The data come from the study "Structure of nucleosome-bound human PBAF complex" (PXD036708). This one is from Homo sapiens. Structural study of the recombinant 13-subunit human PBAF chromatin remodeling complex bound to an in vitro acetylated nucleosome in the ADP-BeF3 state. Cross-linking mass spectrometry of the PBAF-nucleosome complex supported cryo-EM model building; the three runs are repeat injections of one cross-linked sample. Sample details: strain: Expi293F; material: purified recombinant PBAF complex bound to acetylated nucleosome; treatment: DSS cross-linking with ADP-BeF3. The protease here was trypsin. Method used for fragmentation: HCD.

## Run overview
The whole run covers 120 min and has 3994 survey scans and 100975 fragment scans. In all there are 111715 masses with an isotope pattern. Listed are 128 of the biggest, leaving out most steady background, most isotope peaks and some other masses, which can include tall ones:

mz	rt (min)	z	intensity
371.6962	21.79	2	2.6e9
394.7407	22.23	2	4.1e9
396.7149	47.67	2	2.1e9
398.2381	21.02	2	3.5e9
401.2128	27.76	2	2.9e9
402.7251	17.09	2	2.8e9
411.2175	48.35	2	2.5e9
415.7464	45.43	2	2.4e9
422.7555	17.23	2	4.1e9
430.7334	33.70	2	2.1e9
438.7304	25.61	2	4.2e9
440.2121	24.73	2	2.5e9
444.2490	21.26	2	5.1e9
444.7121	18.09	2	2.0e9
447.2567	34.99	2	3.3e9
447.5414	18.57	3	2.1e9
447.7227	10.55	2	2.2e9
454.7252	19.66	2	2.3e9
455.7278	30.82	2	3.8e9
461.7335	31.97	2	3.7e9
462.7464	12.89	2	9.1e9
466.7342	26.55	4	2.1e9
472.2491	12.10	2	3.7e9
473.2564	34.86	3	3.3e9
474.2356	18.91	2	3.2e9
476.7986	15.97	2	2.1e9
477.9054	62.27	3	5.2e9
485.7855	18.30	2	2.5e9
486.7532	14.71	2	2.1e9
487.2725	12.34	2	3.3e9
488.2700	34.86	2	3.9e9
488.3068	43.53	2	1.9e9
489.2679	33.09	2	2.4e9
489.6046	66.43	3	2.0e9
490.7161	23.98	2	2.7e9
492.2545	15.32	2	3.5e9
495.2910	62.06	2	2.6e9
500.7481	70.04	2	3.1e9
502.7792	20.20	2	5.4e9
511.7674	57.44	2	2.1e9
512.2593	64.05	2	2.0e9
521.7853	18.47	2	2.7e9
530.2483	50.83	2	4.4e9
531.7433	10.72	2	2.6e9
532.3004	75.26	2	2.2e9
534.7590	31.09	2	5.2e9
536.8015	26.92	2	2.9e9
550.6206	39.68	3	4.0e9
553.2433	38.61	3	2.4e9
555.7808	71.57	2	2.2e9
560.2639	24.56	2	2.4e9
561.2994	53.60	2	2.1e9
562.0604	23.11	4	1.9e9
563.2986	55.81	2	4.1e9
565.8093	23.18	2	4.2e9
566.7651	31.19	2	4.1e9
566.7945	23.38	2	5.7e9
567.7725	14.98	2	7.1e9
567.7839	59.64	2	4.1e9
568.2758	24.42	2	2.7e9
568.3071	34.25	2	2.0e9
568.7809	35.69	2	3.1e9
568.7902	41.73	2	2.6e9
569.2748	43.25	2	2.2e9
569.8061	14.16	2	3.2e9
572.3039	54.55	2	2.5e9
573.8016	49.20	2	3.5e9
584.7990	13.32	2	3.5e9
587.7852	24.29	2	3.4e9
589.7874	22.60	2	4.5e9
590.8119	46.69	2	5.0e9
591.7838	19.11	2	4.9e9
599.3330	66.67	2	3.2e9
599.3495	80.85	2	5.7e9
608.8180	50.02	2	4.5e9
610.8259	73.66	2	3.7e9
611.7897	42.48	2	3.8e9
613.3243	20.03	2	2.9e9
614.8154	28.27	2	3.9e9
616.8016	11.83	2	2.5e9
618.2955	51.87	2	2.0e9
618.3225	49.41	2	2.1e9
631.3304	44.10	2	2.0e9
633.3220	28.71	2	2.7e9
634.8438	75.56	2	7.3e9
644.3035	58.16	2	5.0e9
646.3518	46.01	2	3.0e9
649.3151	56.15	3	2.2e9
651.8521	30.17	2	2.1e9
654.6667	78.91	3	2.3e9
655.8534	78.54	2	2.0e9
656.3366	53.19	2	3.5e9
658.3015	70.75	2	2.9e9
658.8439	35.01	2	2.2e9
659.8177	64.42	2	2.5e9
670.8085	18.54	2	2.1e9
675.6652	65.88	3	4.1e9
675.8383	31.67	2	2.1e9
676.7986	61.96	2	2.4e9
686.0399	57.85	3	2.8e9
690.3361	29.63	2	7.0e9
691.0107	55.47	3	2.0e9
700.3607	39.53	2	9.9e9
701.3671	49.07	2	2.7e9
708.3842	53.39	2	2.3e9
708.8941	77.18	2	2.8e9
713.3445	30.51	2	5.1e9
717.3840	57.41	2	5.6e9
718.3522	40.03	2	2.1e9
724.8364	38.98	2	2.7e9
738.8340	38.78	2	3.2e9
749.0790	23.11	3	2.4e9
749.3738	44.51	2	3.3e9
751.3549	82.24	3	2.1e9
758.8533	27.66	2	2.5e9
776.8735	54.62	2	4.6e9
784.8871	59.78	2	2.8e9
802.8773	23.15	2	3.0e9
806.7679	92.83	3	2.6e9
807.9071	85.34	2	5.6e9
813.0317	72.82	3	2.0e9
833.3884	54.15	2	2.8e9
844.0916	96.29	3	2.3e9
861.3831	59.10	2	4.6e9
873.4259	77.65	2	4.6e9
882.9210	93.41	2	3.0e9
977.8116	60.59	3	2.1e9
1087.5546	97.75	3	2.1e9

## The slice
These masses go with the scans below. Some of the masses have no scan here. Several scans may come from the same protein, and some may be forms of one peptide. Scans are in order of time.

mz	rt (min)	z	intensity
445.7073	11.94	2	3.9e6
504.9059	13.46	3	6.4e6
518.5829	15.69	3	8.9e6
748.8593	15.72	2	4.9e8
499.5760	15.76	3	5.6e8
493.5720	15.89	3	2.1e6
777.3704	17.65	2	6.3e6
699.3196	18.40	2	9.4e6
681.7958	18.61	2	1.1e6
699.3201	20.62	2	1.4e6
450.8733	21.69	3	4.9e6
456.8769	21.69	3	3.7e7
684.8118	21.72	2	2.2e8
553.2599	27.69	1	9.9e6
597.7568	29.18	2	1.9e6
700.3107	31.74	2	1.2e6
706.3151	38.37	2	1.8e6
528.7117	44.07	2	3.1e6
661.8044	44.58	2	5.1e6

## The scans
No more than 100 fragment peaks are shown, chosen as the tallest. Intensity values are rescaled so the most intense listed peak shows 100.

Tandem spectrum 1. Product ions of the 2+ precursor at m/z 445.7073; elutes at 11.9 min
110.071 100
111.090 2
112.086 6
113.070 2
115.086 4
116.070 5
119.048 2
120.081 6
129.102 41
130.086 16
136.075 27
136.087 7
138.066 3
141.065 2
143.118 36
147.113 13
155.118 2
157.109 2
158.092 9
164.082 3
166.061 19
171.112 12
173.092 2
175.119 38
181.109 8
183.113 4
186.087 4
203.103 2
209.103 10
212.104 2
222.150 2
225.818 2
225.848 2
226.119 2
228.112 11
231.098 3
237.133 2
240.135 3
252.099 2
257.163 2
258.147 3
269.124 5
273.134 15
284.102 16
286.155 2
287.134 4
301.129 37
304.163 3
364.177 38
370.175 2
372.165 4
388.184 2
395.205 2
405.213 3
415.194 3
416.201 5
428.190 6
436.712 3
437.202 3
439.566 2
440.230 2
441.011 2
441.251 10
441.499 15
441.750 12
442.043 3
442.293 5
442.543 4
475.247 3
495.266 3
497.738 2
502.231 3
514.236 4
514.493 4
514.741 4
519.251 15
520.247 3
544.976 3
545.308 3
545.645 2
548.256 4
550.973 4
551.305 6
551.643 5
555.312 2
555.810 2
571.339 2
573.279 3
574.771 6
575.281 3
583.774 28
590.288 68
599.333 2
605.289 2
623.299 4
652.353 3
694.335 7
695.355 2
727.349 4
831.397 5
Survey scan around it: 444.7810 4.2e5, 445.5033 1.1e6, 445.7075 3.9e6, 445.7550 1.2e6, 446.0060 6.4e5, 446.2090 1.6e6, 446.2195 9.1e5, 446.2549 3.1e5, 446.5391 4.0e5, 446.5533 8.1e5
Peak assignments:
- 175.119: y1 +R
- 304.163: y2 +E
- 519.251: y4 +NT
- 590.288: y5 +A
- 727.349: y6 +H
- 364.177: y6(2+)
- 301.129: b2 +YH
- 372.165: b3 +A
- 157.109: y1-18
- 158.092: y1-17
- 287.134: y2-17
- 388.184: y3-17
- 273.134: a2
- 181.109: internal-HA-28
- 186.087: internal-AN
- 203.103: internal-TE-28
- 209.103: internal-HA
- 231.098: internal-TE
- 110.071: immonium H
- 112.086: immonium R-17
- 136.075: immonium Y
Leading candidate: YHANTER (99%)
From: SWI/SNF-related matrix-associated actin-dependent regulator of chromatin subfamily A member 4 (SMARCA4, P51532)

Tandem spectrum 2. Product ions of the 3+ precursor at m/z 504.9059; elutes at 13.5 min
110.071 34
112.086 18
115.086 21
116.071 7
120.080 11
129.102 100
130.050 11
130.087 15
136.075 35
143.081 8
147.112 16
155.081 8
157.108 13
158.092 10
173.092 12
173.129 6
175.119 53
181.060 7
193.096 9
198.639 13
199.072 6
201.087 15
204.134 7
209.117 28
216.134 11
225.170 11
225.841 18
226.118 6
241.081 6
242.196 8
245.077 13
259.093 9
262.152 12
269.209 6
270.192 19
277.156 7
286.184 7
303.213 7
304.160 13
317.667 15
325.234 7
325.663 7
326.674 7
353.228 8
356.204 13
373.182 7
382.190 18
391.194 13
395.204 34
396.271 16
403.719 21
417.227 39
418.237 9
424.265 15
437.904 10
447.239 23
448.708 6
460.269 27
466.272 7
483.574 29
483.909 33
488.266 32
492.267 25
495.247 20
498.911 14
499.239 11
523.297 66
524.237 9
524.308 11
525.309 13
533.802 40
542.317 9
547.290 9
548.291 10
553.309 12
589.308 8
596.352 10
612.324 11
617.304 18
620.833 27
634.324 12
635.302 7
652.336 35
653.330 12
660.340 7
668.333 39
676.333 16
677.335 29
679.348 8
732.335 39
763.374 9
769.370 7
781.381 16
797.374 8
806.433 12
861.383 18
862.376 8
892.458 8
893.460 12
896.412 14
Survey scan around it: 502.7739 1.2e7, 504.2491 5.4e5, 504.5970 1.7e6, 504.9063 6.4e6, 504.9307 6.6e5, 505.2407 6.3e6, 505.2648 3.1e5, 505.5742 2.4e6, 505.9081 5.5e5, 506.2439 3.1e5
Peak assignments:
- 147.112: y1 +K
- 303.213: y2 +R
- 466.272: y3 +Y
- 523.297: y4 +G
- 262.152: y4(2+)
- 652.336: y5 +E
- 326.674: y5(2+)
- 781.381: y6 +E
- 391.194: y6(2+)
- 896.412: y7 +D
- 448.708: y7(2+)
- 270.192: b2 +RL
- 417.227: b3 +M[Oxidation]
- 209.117: b3(2+)
- 488.266: b4 +A
- 617.304: b5 +E
- 732.335: b6 +D
- 129.102: y1-18
- 130.087: y1-17
- 286.184: y2-17
- 634.324: y5-18
- 317.667: y5-18(2+)
- 763.374: y6-18
- 382.190: y6-18(2+)
- 353.228: b3-64
- 424.265: b4-64
- 553.309: b5-64
- 668.333: b6-64
- 797.374: b7-64
- 242.196: a2
- 460.269: a4
- 589.308: a5
- 483.574: p-64(3+)
- 112.086: immonium R-17
- 136.075: immonium Y
- 483.909: p-64(3+) iso1
Leading candidate: RLM[Oxidation]AEDEEGYRK (99%)
From: SWI/SNF-related matrix-associated actin-dependent regulator of chromatin subfamily A member 4 (SMARCA4, P51532) (or a close relative)

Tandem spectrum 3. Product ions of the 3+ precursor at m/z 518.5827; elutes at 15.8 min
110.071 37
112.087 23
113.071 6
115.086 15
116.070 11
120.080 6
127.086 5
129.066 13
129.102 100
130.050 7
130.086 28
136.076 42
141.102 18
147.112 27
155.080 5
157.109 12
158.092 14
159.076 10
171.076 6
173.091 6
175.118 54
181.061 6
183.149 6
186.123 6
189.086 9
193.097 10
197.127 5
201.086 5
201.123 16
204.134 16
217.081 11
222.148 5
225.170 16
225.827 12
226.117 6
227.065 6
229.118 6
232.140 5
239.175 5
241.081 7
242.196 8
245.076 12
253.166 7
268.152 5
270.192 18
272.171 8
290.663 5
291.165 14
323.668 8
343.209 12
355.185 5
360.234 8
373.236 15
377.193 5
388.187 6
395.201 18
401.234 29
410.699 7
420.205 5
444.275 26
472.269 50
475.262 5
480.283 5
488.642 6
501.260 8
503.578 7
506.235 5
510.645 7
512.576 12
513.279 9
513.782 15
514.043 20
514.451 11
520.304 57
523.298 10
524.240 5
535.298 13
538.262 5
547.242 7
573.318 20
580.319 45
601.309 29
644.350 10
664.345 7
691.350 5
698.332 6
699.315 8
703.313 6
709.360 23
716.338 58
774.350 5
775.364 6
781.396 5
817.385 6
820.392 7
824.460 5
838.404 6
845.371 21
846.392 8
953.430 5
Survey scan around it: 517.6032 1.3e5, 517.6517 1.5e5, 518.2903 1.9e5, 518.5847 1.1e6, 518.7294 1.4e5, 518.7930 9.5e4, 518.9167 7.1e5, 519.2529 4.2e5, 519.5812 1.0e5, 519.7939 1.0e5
Peak assignments: no assignments
Leading candidate: unidentified

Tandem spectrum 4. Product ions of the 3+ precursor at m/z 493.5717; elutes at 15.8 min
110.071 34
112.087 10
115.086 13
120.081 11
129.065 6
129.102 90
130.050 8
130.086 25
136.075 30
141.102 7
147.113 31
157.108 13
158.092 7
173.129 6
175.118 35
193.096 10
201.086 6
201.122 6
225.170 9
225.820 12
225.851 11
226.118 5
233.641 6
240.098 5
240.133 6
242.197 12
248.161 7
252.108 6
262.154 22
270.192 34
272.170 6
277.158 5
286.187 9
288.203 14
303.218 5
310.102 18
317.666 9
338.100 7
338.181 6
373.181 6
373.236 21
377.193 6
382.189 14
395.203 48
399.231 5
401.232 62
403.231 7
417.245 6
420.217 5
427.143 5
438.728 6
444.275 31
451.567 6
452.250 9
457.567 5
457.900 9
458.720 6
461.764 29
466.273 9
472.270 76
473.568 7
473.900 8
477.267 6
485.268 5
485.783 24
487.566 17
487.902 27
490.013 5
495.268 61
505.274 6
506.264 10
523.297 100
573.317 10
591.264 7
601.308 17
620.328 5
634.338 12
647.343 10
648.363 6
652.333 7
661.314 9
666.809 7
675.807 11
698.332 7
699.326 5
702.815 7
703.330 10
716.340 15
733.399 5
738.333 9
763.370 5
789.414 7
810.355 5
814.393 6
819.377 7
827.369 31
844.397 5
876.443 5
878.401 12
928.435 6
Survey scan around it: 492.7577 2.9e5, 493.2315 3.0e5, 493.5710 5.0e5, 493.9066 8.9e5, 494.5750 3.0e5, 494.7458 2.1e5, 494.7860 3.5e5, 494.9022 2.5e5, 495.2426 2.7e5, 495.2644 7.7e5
Compared with scan 2, the neutral mass is about 34.00 Da lighter. Shared peaks include scan 2's b2, y1, y2, y3, y4, y4(2+) and y5.
Peak assignments:
- 147.113: y1 +K
- 303.218: y2 +R
- 466.273: y3 +Y
- 233.641: y3(2+)
- 523.297: y4 +G
- 262.154: y4(2+)
- 652.333: y5 +E
- 763.370: y6 +E[Dehydrated]
- 382.189: y6(2+)
- 878.401: y7 +D
- 270.192: b2 +RL
- 401.232: b3 +M
- 201.122: b3(2+)
- 472.270: b4 +A
- 601.308: b5 +E
- 716.340: b6 +D
- 827.369: b7 +E[Dehydrated]
- 666.809: b11(2+)
- 129.102: y1-18
- 130.086: y1-17
- 286.187: y2-17
- 506.264: y4-17
- 634.338: y5-18
- 317.666: y5-18(2+)
- 373.181: y6-18(2+)
- 698.332: b6-18
- 810.355: b7-17
- 242.197: a2
- 373.236: a3
- 444.275: a4
- 573.317: a5
- 487.566: p-18(3+)
- 487.902: p-17(3+)
- 201.086: internal-AE
- 377.193: internal-GYR
- 427.143: internal-AEDE[Dehydrated]
- 112.087: immonium R-17
- 136.075: immonium Y
Leading candidate: RLMAEDE[Dehydrated]EGYRK (80%); else RLMAEDEE[Dehydrated]GYRK (5%)
The fragments leave the site open.
From: SWI/SNF-related matrix-associated actin-dependent regulator of chromatin subfamily A member 4 (SMARCA4, P51532) (or a close relative)

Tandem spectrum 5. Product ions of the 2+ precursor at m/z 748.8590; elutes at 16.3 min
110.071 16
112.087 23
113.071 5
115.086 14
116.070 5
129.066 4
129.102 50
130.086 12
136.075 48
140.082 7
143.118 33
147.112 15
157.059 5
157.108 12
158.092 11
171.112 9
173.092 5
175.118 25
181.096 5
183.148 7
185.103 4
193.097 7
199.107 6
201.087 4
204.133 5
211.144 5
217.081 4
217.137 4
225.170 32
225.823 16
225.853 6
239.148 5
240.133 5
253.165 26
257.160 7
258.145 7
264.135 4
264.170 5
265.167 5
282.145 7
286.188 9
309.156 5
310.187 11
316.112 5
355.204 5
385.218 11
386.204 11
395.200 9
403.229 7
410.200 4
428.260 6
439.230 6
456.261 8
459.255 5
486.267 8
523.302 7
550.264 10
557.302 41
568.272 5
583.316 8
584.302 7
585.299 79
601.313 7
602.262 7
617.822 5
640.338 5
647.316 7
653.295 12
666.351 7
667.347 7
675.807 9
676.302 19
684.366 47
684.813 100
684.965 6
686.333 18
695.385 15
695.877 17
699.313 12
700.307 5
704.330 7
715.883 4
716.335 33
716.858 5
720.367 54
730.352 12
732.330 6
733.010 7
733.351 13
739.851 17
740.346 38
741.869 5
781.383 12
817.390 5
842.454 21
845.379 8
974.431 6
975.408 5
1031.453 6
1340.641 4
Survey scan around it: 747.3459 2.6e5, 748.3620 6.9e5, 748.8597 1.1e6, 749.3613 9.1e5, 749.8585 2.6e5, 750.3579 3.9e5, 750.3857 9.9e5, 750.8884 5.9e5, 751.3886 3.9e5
Against scan 2, the neutral mass is about 15.99 Da lighter. The peaks in common include that scan's y1, y4 and y6. Moved by the same mass: scan 2's b5 to 601.313, b6 to 716.335.
Peak assignments:
- 147.112: y1 +K
- 523.302: y4 +GYR
- 781.383: y6 +EE
- 1340.641: y11
- 601.313: b5
- 716.335: b6 +D
- 845.379: b7 +E
- 974.431: b8 +E
- 1031.453: b9 +G
- 675.807: b11(2+) +YR
- 129.102: y1-18
- 130.086: y1-17
- 286.188: y2-17
- 253.165: b2-17
- 699.313: b6-17
- 817.390: a7
- 739.851: p-18(2+)
- 740.346: p-17(2+)
- 316.112: internal-AED
- 112.087: immonium R-17
- 136.075: immonium Y
Leading candidate: RLMAEDEEGYRK (99%)
From: SWI/SNF-related matrix-associated actin-dependent regulator of chromatin subfamily A member 4 (SMARCA4, P51532) (or a close relative)

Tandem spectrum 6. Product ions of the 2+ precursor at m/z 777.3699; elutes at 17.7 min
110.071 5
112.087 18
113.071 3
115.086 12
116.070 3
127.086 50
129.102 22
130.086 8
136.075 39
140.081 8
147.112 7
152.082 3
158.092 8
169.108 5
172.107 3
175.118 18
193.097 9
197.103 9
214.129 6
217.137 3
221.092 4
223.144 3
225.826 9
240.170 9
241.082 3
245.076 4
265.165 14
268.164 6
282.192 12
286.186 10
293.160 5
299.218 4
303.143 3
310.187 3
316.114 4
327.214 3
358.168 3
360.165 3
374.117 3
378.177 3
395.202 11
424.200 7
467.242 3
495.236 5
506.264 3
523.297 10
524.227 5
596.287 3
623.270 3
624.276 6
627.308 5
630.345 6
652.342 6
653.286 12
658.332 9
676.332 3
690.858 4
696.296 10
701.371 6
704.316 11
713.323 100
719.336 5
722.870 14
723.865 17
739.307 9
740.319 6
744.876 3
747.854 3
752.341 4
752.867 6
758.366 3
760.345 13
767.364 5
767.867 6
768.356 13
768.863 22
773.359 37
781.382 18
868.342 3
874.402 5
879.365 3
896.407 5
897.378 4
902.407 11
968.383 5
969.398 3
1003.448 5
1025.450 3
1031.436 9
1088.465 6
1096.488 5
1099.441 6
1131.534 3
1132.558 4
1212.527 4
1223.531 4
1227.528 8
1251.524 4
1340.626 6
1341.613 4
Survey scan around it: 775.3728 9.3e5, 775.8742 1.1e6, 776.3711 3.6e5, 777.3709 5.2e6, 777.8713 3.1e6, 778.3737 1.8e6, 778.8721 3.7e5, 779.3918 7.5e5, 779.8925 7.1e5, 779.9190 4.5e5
Against scan 5, this peptide measures about 57.02 Da heavier. Shared peaks include scan 5's y1, y4 and y6. Shifted by that mass: scan 5's b5 to 658.332, b6 to 773.359, b7 to 902.407, b8 to 1031.436, b9 to 1088.465.
Peak assignments:
- 147.112: y1 +K
- 523.297: y4 +GYR
- 652.342: y5 +E
- 781.382: y6 +E
- 896.407: y7 +D
- 1025.450: y8 +E
- 1096.488: y9 +A
- 1227.528: y10 +M
- 214.129: b1 +[Carbamidomethyl]-R
- 327.214: b2 +L
- 658.332: b5 +MAE
- 773.359: b6 +D
- 902.407: b7 +E
- 1031.436: b8 +E
- 1088.465: b9 +G
- 1251.524: b10 +Y
- 704.316: b11(2+) +R
- 129.102: y1-18
- 130.086: y1-17
- 286.186: y2-17
- 310.187: b2-17
- 378.177: b6-18(2+)
- 299.218: a2
- 874.402: a7
- 1003.448: a8
- 1223.531: a10
- 768.863: p-17(2+)
- 316.114: internal-AED
- 374.117: internal-EDE
- 112.087: immonium R-17
- 136.075: immonium Y
Leading candidate: [Carbamidomethyl]-RLMAEDEEGYRK (85%)
From: SWI/SNF-related matrix-associated actin-dependent regulator of chromatin subfamily A member 4 (SMARCA4, P51532) (or a close relative)

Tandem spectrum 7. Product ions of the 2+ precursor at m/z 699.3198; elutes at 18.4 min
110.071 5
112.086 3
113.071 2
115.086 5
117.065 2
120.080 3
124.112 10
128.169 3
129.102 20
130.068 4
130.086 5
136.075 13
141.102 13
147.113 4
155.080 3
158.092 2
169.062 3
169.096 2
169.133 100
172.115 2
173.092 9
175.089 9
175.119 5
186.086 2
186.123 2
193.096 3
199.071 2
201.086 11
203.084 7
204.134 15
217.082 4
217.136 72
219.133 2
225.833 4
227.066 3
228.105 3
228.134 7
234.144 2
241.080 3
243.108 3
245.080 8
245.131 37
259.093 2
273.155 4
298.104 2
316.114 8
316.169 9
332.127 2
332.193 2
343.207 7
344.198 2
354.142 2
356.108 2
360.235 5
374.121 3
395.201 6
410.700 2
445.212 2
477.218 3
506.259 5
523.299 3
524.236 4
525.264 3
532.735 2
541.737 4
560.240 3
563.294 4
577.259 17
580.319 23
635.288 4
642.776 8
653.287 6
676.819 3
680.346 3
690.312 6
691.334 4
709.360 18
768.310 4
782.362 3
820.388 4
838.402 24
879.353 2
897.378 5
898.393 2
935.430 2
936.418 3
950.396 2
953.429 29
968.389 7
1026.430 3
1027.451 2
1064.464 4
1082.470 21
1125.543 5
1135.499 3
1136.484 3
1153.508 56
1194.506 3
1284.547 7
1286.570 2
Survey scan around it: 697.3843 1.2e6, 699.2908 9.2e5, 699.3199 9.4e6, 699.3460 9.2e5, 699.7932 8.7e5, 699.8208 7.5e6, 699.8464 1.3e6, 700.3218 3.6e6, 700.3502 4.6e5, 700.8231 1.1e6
Peak assignments: no assignments
Leading candidate: unknown

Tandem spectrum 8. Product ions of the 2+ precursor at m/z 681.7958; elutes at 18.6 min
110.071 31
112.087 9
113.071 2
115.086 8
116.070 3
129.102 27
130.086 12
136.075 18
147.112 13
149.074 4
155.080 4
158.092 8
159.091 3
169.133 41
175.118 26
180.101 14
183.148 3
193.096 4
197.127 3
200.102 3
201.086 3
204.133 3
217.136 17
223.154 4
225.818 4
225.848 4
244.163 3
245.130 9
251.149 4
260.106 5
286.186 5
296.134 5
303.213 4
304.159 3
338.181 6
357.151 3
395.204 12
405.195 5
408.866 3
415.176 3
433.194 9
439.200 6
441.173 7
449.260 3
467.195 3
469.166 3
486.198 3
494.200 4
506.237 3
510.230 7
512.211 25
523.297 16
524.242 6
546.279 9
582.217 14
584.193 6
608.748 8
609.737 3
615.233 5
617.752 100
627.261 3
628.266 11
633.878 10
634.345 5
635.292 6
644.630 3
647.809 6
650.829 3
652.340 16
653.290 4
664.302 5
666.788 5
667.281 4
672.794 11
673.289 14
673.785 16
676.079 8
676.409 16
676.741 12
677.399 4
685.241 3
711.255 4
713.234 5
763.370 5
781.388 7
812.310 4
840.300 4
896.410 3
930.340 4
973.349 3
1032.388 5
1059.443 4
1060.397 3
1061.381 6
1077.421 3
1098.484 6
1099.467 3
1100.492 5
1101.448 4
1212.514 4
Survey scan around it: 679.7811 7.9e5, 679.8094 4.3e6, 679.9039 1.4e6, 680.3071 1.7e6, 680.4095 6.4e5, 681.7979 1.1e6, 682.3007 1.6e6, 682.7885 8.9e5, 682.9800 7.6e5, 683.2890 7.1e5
Against scan 5, this peptide measures about 134.13 Da lighter. Recurring here: that scan's y1, y4 and y6. Moved by the same mass, divided by the ion's charge: that scan's b5 to 467.195 (b4 here), b6 to 582.217 (b5 here), b7 to 711.255 (b6 here), b8 to 840.300 (b7 here), b11(2+) to 608.748 (b10(2+) here).
Peak assignments:
- 147.112: y1 +K
- 303.213: y2 +R
- 523.297: y4 +GY
- 652.340: y5 +E
- 781.388: y6 +E
- 896.410: y7 +D
- 245.130: b2 +LM
- 467.195: b4 +AE[Cation:Na]
- 582.217: b5 +D
- 711.255: b6 +E
- 840.300: b7 +E
- 1060.397: b9 +GY
- 608.748: b10(2+) +R
- 129.102: y1-18
- 130.086: y1-17
- 286.186: y2-17
- 763.370: y6-18
- 1101.448: y9-17
- 217.136: a2
- 439.200: a4
- 812.310: a7
- 1032.388: a9
- 672.794: p-18(2+)
- 673.289: p-17(2+)
- 506.237: internal-EGYR
- 112.087: immonium R-17
- 136.075: immonium Y
- 673.785: p-17(2+) iso1
Leading candidate: LMAEDEEGYRK and a sodium ion in place of a proton (+21.982 Da), position not fixed by the fragments (90%)
From: SWI/SNF-related matrix-associated actin-dependent regulator of chromatin subfamily A member 4 (SMARCA4, P51532) (or a close relative)

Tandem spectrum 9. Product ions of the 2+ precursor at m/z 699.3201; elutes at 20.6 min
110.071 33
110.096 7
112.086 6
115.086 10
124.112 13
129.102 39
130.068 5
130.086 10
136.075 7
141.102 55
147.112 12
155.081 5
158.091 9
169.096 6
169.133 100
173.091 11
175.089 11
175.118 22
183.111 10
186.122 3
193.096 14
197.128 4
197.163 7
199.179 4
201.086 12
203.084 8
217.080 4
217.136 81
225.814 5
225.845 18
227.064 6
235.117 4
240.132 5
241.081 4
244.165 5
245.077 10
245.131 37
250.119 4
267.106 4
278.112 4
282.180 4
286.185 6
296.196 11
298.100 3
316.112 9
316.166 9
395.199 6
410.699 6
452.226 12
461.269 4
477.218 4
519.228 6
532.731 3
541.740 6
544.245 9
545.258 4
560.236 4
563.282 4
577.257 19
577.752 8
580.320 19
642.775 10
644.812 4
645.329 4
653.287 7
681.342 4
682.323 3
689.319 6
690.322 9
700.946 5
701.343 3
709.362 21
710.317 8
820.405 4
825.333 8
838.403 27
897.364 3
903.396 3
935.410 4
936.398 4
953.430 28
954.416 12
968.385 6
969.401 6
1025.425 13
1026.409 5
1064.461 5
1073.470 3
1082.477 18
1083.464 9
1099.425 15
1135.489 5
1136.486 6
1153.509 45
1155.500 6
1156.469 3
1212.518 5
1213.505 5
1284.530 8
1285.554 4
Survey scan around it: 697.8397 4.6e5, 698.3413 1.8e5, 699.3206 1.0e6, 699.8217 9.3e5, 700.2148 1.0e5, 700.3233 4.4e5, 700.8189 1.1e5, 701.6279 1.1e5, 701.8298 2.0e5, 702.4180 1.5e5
Peak assignments: no assignments
Leading candidate: none found

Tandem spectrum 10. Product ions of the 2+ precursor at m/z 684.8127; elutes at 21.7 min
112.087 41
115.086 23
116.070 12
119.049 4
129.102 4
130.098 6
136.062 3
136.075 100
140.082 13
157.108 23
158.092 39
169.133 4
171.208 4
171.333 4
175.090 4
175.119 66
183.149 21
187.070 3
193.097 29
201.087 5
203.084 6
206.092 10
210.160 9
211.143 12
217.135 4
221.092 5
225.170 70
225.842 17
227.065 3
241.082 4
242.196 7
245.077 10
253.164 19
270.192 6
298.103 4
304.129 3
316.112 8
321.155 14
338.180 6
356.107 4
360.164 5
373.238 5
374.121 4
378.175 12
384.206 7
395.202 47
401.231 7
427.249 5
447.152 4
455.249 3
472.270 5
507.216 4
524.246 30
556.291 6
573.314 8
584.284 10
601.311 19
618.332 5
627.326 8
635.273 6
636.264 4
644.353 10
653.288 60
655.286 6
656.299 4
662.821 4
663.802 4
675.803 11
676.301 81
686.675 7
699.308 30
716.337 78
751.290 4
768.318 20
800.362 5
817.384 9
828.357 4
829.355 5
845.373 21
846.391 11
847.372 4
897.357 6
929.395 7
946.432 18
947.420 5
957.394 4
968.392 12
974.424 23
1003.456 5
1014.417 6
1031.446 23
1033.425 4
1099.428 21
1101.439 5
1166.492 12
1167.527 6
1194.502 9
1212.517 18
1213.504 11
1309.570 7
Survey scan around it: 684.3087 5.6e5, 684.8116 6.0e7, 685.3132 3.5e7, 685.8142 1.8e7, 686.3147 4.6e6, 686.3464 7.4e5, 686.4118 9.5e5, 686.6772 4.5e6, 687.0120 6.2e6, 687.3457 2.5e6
Compared with scan 5, the neutral mass is about 128.09 Da lighter. Shared peaks include that scan's b5, b6, b7, b8 and b9. Moved by the same mass: that scan's y4 to 395.202 (y3 here), y6 to 653.288 (y5 here).
Peak assignments:
- 175.119: y1 +R
- 338.180: y2 +Y
- 395.202: y3 +G
- 524.246: y4 +E
- 653.288: y5 +E
- 768.318: y6 +D
- 897.357: y7 +E
- 968.392: y8 +A
- 1099.428: y9 +M
- 1212.517: y10 +L
- 270.192: b2 +RL
- 401.231: b3 +M
- 472.270: b4 +A
- 601.311: b5 +E
- 716.337: b6 +D
- 845.373: b7 +E
- 974.424: b8 +E
- 1031.446: b9 +G
- 1194.502: b10 +Y
- 157.108: y1-18
- 158.092: y1-17
- 321.155: y2-17
- 378.175: y3-17
- 507.216: y4-17
- 635.273: y5-18
- 636.264: y5-17
- 751.290: y6-17
- 253.164: b2-17
- 384.206: b3-17
- 584.284: b5-17
- 699.308: b6-17
- 828.357: b7-17
- 957.394: b8-17
- 1014.417: b9-17
- 242.196: a2
- 373.238: a3
- 573.314: a5
- 817.384: a7
- 946.432: a8
- 675.803: p-18(2+)
- 676.301: p-17(2+)
- 175.090: internal-MA-28
- 187.070: internal-EG
- 193.097: internal-GY-28
- 201.087: internal-AE
- 203.084: internal-MA
- 221.092: internal-GY
- 227.065: internal-ED-18
- 245.077: internal-ED
- 298.103: internal-AED-18
- 316.112: internal-AED
- 356.107: internal-EDE-18
- 374.121: internal-EDE
- 447.152: internal-MAED
- 112.087: immonium R-17
- 136.075: immonium Y
Leading candidate: RLMAEDEEGYR (99%)
From: SWI/SNF-related matrix-associated actin-dependent regulator of chromatin subfamily A member 4 (SMARCA4, P51532) (or a close relative)

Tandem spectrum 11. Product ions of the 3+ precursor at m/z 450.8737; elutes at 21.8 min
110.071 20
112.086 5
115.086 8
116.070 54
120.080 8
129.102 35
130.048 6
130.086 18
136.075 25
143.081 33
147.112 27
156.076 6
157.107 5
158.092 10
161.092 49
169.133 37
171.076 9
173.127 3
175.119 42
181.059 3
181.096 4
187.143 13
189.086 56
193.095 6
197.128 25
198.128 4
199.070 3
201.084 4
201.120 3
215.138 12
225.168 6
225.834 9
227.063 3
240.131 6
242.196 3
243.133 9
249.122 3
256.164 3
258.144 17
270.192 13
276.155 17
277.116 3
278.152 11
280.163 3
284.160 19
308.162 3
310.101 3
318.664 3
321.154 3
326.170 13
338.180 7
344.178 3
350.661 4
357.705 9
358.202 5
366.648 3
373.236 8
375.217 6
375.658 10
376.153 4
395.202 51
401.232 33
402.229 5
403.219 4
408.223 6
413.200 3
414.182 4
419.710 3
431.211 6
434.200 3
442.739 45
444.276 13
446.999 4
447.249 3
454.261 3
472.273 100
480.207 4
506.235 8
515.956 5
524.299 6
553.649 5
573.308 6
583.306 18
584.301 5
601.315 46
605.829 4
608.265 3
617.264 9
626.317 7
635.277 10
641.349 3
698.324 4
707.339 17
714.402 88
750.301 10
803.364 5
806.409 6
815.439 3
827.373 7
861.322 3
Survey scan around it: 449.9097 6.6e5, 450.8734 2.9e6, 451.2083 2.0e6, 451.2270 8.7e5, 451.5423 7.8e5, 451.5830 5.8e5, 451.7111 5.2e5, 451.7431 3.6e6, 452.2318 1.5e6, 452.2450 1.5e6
Peak assignments:
- 175.119: y1 +R
- 338.180: y2 +Y
- 395.202: y3 +G
- 750.301: y6 +D[Dehydrated]EE
- 375.658: y6(2+)
- 270.192: b2 +RL
- 401.232: b3 +M
- 201.120: b3(2+)
- 472.273: b4 +A
- 601.315: b5 +E
- 698.324: b6 +D[Dehydrated]
- 827.373: b7 +E
- 414.182: b7(2+)
- 157.107: y1-18
- 158.092: y1-17
- 321.154: y2-17
- 506.235: y4-18
- 635.277: y5-18
- 366.648: y6-18(2+)
- 861.322: y7-18
- 454.261: b4-18
- 583.306: b5-18
- 242.196: a2
- 373.236: a3
- 444.276: a4
- 112.086: immonium R-17
- 136.075: immonium Y
Leading candidate: RLMAED[Dehydrated]EEGYR (40%); else RLMAEDE[Dehydrated]EGYR (40%); else RLMAEDEE[Dehydrated]GYR (5%)
The fragments leave the site open.
From: SWI/SNF-related matrix-associated actin-dependent regulator of chromatin subfamily A member 4 (SMARCA4, P51532) (or a close relative)

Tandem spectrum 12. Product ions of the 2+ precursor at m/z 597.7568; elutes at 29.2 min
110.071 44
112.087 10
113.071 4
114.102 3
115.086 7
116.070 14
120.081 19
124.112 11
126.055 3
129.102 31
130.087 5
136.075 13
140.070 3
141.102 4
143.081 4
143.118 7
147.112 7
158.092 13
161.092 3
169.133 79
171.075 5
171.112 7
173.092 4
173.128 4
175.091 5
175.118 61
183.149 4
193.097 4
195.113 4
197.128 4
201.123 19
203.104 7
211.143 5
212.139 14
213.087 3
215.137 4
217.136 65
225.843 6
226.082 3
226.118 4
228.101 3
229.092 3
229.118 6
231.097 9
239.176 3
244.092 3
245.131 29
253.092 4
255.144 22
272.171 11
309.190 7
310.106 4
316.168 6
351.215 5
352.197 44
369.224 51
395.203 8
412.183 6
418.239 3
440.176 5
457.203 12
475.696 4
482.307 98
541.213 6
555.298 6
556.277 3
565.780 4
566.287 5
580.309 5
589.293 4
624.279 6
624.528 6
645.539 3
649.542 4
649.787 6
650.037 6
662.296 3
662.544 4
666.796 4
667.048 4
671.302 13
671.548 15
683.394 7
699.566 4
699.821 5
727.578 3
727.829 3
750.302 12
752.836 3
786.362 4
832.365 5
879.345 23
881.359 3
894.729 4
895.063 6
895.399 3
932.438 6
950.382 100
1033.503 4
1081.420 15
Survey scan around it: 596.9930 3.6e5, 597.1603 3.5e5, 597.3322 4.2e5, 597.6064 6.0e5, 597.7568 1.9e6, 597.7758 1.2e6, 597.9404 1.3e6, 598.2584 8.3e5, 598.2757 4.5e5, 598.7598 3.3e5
Peak assignments:
- 175.118: y1 +R
- 395.203: y3 +GY
- 750.302: y6 +D[Dehydrated]EE
- 879.345: y7 +E
- 440.176: y7(2+)
- 950.382: y8 +A
- 475.696: y8(2+)
- 1081.420: y9 +M
- 541.213: y9(2+)
- 245.131: b2 +LM
- 316.168: b3 +A
- 158.092: y1-17
- 217.136: a2
- 112.087: immonium R-17
- 136.075: immonium Y
Leading candidate: LMAED[Dehydrated]EEGYR (45%); else LMAEDE[Dehydrated]EGYR (20%); else LMAEDEE[Dehydrated]GYR (20%)
The fragments leave the site open.
From: SWI/SNF-related matrix-associated actin-dependent regulator of chromatin subfamily A member 4 (SMARCA4, P51532) (or a close relative)

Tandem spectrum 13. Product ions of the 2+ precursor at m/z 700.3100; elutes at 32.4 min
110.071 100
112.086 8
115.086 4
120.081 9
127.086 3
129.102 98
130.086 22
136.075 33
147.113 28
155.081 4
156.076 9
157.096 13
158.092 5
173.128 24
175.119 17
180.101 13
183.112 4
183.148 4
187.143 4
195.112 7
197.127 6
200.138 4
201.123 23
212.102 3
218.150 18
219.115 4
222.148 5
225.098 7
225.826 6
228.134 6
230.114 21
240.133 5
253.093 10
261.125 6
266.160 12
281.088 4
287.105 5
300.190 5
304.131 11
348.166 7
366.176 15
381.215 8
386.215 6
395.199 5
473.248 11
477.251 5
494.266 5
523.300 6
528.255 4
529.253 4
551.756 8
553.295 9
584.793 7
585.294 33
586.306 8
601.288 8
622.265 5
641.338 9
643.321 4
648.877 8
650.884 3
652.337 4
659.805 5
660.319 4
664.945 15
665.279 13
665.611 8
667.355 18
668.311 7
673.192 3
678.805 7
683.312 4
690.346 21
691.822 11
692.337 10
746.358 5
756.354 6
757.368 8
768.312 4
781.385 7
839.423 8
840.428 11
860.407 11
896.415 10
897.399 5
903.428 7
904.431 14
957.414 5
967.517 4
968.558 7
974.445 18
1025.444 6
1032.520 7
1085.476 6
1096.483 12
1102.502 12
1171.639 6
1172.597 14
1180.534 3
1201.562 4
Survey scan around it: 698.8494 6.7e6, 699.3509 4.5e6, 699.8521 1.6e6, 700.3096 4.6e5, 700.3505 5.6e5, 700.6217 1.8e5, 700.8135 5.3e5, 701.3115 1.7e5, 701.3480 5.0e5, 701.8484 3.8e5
Compared with scan 2, the neutral mass is about 113.09 Da lighter. Recurring here: that scan's y1, y4, y5, y6 and y7. Shifted by that mass: that scan's b2 to 157.096 (b1 here), b3 to 304.131 (b2 here).
Peak assignments:
- 147.113: y1 +K
- 523.300: y4 +GYR
- 652.337: y5 +E
- 781.385: y6 +E
- 896.415: y7 +D
- 1025.444: y8 +E
- 1096.483: y9 +A
- 622.265: y10(2+) +M[Oxidation]
- 157.096: b1 +[Carbamyl]-L
- 304.131: b2 +M[Oxidation]
- 130.086: y1-17
- 240.133: b2-64
- 129.102: a1
- 668.311: p-64(2+)
- 112.086: immonium R-17
- 136.075: immonium Y
Leading candidate: [Carbamyl]-LM[Oxidation]AEDEEGYRK (70%)
From: SWI/SNF-related matrix-associated actin-dependent regulator of chromatin subfamily A member 4 (SMARCA4, P51532) (or a close relative), if the peptide is right

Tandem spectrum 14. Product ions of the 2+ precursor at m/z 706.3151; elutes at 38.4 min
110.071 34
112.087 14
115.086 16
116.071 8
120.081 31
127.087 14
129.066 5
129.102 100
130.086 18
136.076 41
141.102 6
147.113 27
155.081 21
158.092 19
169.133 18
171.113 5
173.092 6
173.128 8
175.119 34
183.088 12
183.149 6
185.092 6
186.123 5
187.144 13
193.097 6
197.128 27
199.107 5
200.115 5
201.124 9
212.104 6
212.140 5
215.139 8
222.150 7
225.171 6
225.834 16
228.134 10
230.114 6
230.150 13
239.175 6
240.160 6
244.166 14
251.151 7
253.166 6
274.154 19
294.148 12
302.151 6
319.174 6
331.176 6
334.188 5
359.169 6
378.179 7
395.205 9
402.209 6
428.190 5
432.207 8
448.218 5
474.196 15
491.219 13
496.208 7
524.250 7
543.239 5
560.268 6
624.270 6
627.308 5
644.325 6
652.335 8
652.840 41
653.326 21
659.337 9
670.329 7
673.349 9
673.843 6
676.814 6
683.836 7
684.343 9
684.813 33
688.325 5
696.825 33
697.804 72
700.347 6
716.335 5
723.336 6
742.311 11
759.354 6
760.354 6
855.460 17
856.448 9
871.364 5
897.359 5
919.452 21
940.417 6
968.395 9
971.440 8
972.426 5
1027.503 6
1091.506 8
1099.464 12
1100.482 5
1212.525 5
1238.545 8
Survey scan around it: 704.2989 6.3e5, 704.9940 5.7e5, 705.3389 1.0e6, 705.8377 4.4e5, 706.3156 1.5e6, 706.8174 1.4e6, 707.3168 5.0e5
Against scan 10, the neutral mass is about 43.00 Da heavier. The peaks in common include scan 10's y1, y3, y4, y7, y8 and y10. Shifted by that mass: that scan's b5 to 644.325, b6 to 759.354.
Peak assignments:
- 175.119: y1 +R
- 395.205: y3 +GY
- 524.250: y4 +E
- 897.359: y7 +EDE
- 968.395: y8 +A
- 1212.525: y10 +LM
- 200.115: b1 +[Carbamyl]-R
- 644.325: b5
- 759.354: b6 +D
- 158.092: y1-17
- 378.179: y3-17
- 742.311: b6-17
- 871.364: b7-17
- 697.804: p-17(2+)
- 112.087: immonium R-17
- 136.076: immonium Y
Leading candidate: [Carbamyl]-RLMAEDEEGYR (75%)
From: SWI/SNF-related matrix-associated actin-dependent regulator of chromatin subfamily A member 4 (SMARCA4, P51532) (or a close relative), if the peptide is right

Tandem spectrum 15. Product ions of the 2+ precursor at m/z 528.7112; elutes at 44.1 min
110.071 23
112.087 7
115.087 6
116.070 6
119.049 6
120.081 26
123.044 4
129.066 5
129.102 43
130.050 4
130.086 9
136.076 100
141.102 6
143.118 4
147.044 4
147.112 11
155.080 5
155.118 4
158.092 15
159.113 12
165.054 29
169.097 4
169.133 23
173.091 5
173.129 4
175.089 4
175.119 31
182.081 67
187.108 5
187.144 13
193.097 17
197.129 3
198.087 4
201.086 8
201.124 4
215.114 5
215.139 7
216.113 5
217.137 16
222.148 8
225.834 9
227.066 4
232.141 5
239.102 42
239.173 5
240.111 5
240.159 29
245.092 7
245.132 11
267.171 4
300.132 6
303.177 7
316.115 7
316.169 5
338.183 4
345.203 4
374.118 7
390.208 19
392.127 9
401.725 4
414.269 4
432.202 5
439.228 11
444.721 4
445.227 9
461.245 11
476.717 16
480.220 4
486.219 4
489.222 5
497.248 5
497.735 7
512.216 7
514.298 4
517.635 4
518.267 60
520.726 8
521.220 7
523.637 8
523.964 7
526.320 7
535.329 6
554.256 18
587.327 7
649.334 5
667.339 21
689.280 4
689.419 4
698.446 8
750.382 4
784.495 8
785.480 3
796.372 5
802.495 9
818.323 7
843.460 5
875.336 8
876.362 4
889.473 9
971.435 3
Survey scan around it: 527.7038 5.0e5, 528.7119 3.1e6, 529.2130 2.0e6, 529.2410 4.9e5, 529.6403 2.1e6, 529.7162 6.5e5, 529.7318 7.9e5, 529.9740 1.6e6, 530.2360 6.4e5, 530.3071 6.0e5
Peak assignments:
- 182.081: y1 +Y
- 239.102: y2 +G
- 245.132: b2 +LM
- 316.169: b3 +A
- 689.280: b6 +EDE
- 818.323: b7 +E
- 875.336: b8 +G
- 217.137: a2
- 316.115: internal-AED
- 374.118: internal-EDE
- 136.076: immonium Y
Leading candidate: LMAEDEEGY (95%)
From: SWI/SNF-related matrix-associated actin-dependent regulator of chromatin subfamily A member 4 (SMARCA4, P51532) (or a close relative)

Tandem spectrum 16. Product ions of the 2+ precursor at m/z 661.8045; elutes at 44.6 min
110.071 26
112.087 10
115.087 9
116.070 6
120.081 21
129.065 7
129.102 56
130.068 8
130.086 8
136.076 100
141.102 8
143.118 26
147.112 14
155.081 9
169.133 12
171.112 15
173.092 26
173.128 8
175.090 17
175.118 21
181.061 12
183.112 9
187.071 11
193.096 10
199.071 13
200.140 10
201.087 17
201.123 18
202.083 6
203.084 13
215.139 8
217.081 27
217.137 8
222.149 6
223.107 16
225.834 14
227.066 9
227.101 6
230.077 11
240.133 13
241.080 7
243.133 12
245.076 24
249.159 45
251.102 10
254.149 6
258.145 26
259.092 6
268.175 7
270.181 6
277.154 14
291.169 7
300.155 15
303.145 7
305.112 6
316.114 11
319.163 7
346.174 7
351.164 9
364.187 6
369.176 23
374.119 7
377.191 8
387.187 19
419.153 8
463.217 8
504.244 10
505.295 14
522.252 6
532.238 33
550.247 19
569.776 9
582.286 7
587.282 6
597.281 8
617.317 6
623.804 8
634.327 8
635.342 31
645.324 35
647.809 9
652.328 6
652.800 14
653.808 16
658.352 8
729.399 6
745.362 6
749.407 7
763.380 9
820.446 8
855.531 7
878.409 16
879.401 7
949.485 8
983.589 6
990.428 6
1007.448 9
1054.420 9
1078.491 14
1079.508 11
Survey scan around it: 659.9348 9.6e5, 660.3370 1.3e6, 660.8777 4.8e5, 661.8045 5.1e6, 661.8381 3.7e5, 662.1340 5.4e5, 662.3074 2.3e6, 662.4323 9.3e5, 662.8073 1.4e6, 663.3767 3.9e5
Peak assignments:
- 147.112: y1 +K
- 634.327: y5
- 763.380: y6 +E
- 878.409: y7 +D
- 1007.448: y8 +E
- 1078.491: y9 +A
- 129.102: y1-18
- 130.086: y1-17
- 505.295: y4-18
- 617.317: y5-17
- 745.362: y6-18
- 990.428: y8-17
- 217.137: a2
- 652.800: p-18(2+)
- 112.087: immonium R-17
- 136.076: immonium Y
Leading candidate: LMAEDEE[Dehydrated]GYRK (25%); else LMAEDE[Dehydrated]EGYRK (5%)
The fragments leave the site open.
From: SWI/SNF-related matrix-associated actin-dependent regulator of chromatin subfamily A member 4 (SMARCA4, P51532) (or a close relative), if the peptide is right

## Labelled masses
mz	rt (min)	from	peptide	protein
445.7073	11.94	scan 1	YHANTER	SMARCA4
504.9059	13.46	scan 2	RLM[Oxidation]AEDEEGYRK	SMARCA4 (or a close relative)
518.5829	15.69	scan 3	no label	-
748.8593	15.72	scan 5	RLMAEDEEGYRK	SMARCA4 (or a close relative)
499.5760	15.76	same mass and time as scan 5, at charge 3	RLMAEDEEGYRK	SMARCA4 (or a close relative)
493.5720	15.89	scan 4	RLMAEDE[Dehydrated]EGYRK (site uncertain)	SMARCA4 (or a close relative)
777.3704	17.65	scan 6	[Carbamidomethyl]-RLMAEDEEGYRK	SMARCA4 (or a close relative)
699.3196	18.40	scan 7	no label	-
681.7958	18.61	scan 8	LMAEDEEGYRK plus a sodium ion in place of a proton (+21.982 Da), site not determined	SMARCA4 (or a close relative)
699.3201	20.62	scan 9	no label	-
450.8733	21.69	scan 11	RLMAED[Dehydrated]EEGYR (site uncertain)	SMARCA4 (or a close relative)
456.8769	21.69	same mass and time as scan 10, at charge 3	RLMAEDEEGYR	SMARCA4 (or a close relative)
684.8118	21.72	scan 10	RLMAEDEEGYR	SMARCA4 (or a close relative)
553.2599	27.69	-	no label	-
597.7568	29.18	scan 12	LMAED[Dehydrated]EEGYR (site uncertain)	SMARCA4 (or a close relative)
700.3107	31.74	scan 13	[Carbamyl]-LM[Oxidation]AEDEEGYRK (uncertain)	SMARCA4 (or a close relative), if the peptide is right
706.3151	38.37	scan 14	[Carbamyl]-RLMAEDEEGYR (uncertain)	SMARCA4 (or a close relative), if the peptide is right
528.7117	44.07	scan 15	LMAEDEEGY	SMARCA4 (or a close relative)
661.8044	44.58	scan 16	LMAEDEE[Dehydrated]GYRK (only a guess)	SMARCA4 (or a close relative), if the peptide is right

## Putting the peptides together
- Scans 1, 2, 4, 5, 6, 8, 10, 11, 12 and 15: 6 peptides of SWI/SNF-related matrix-associated actin-dependent regulator of chromatin subfamily A member 4 (SMARCA4, P51532). These scans cover residues 507-513 and 529-540 of its 1647 residues. 5 of the peptides could also come from a close relative. Scans 13, 14 and 16 may belong here too.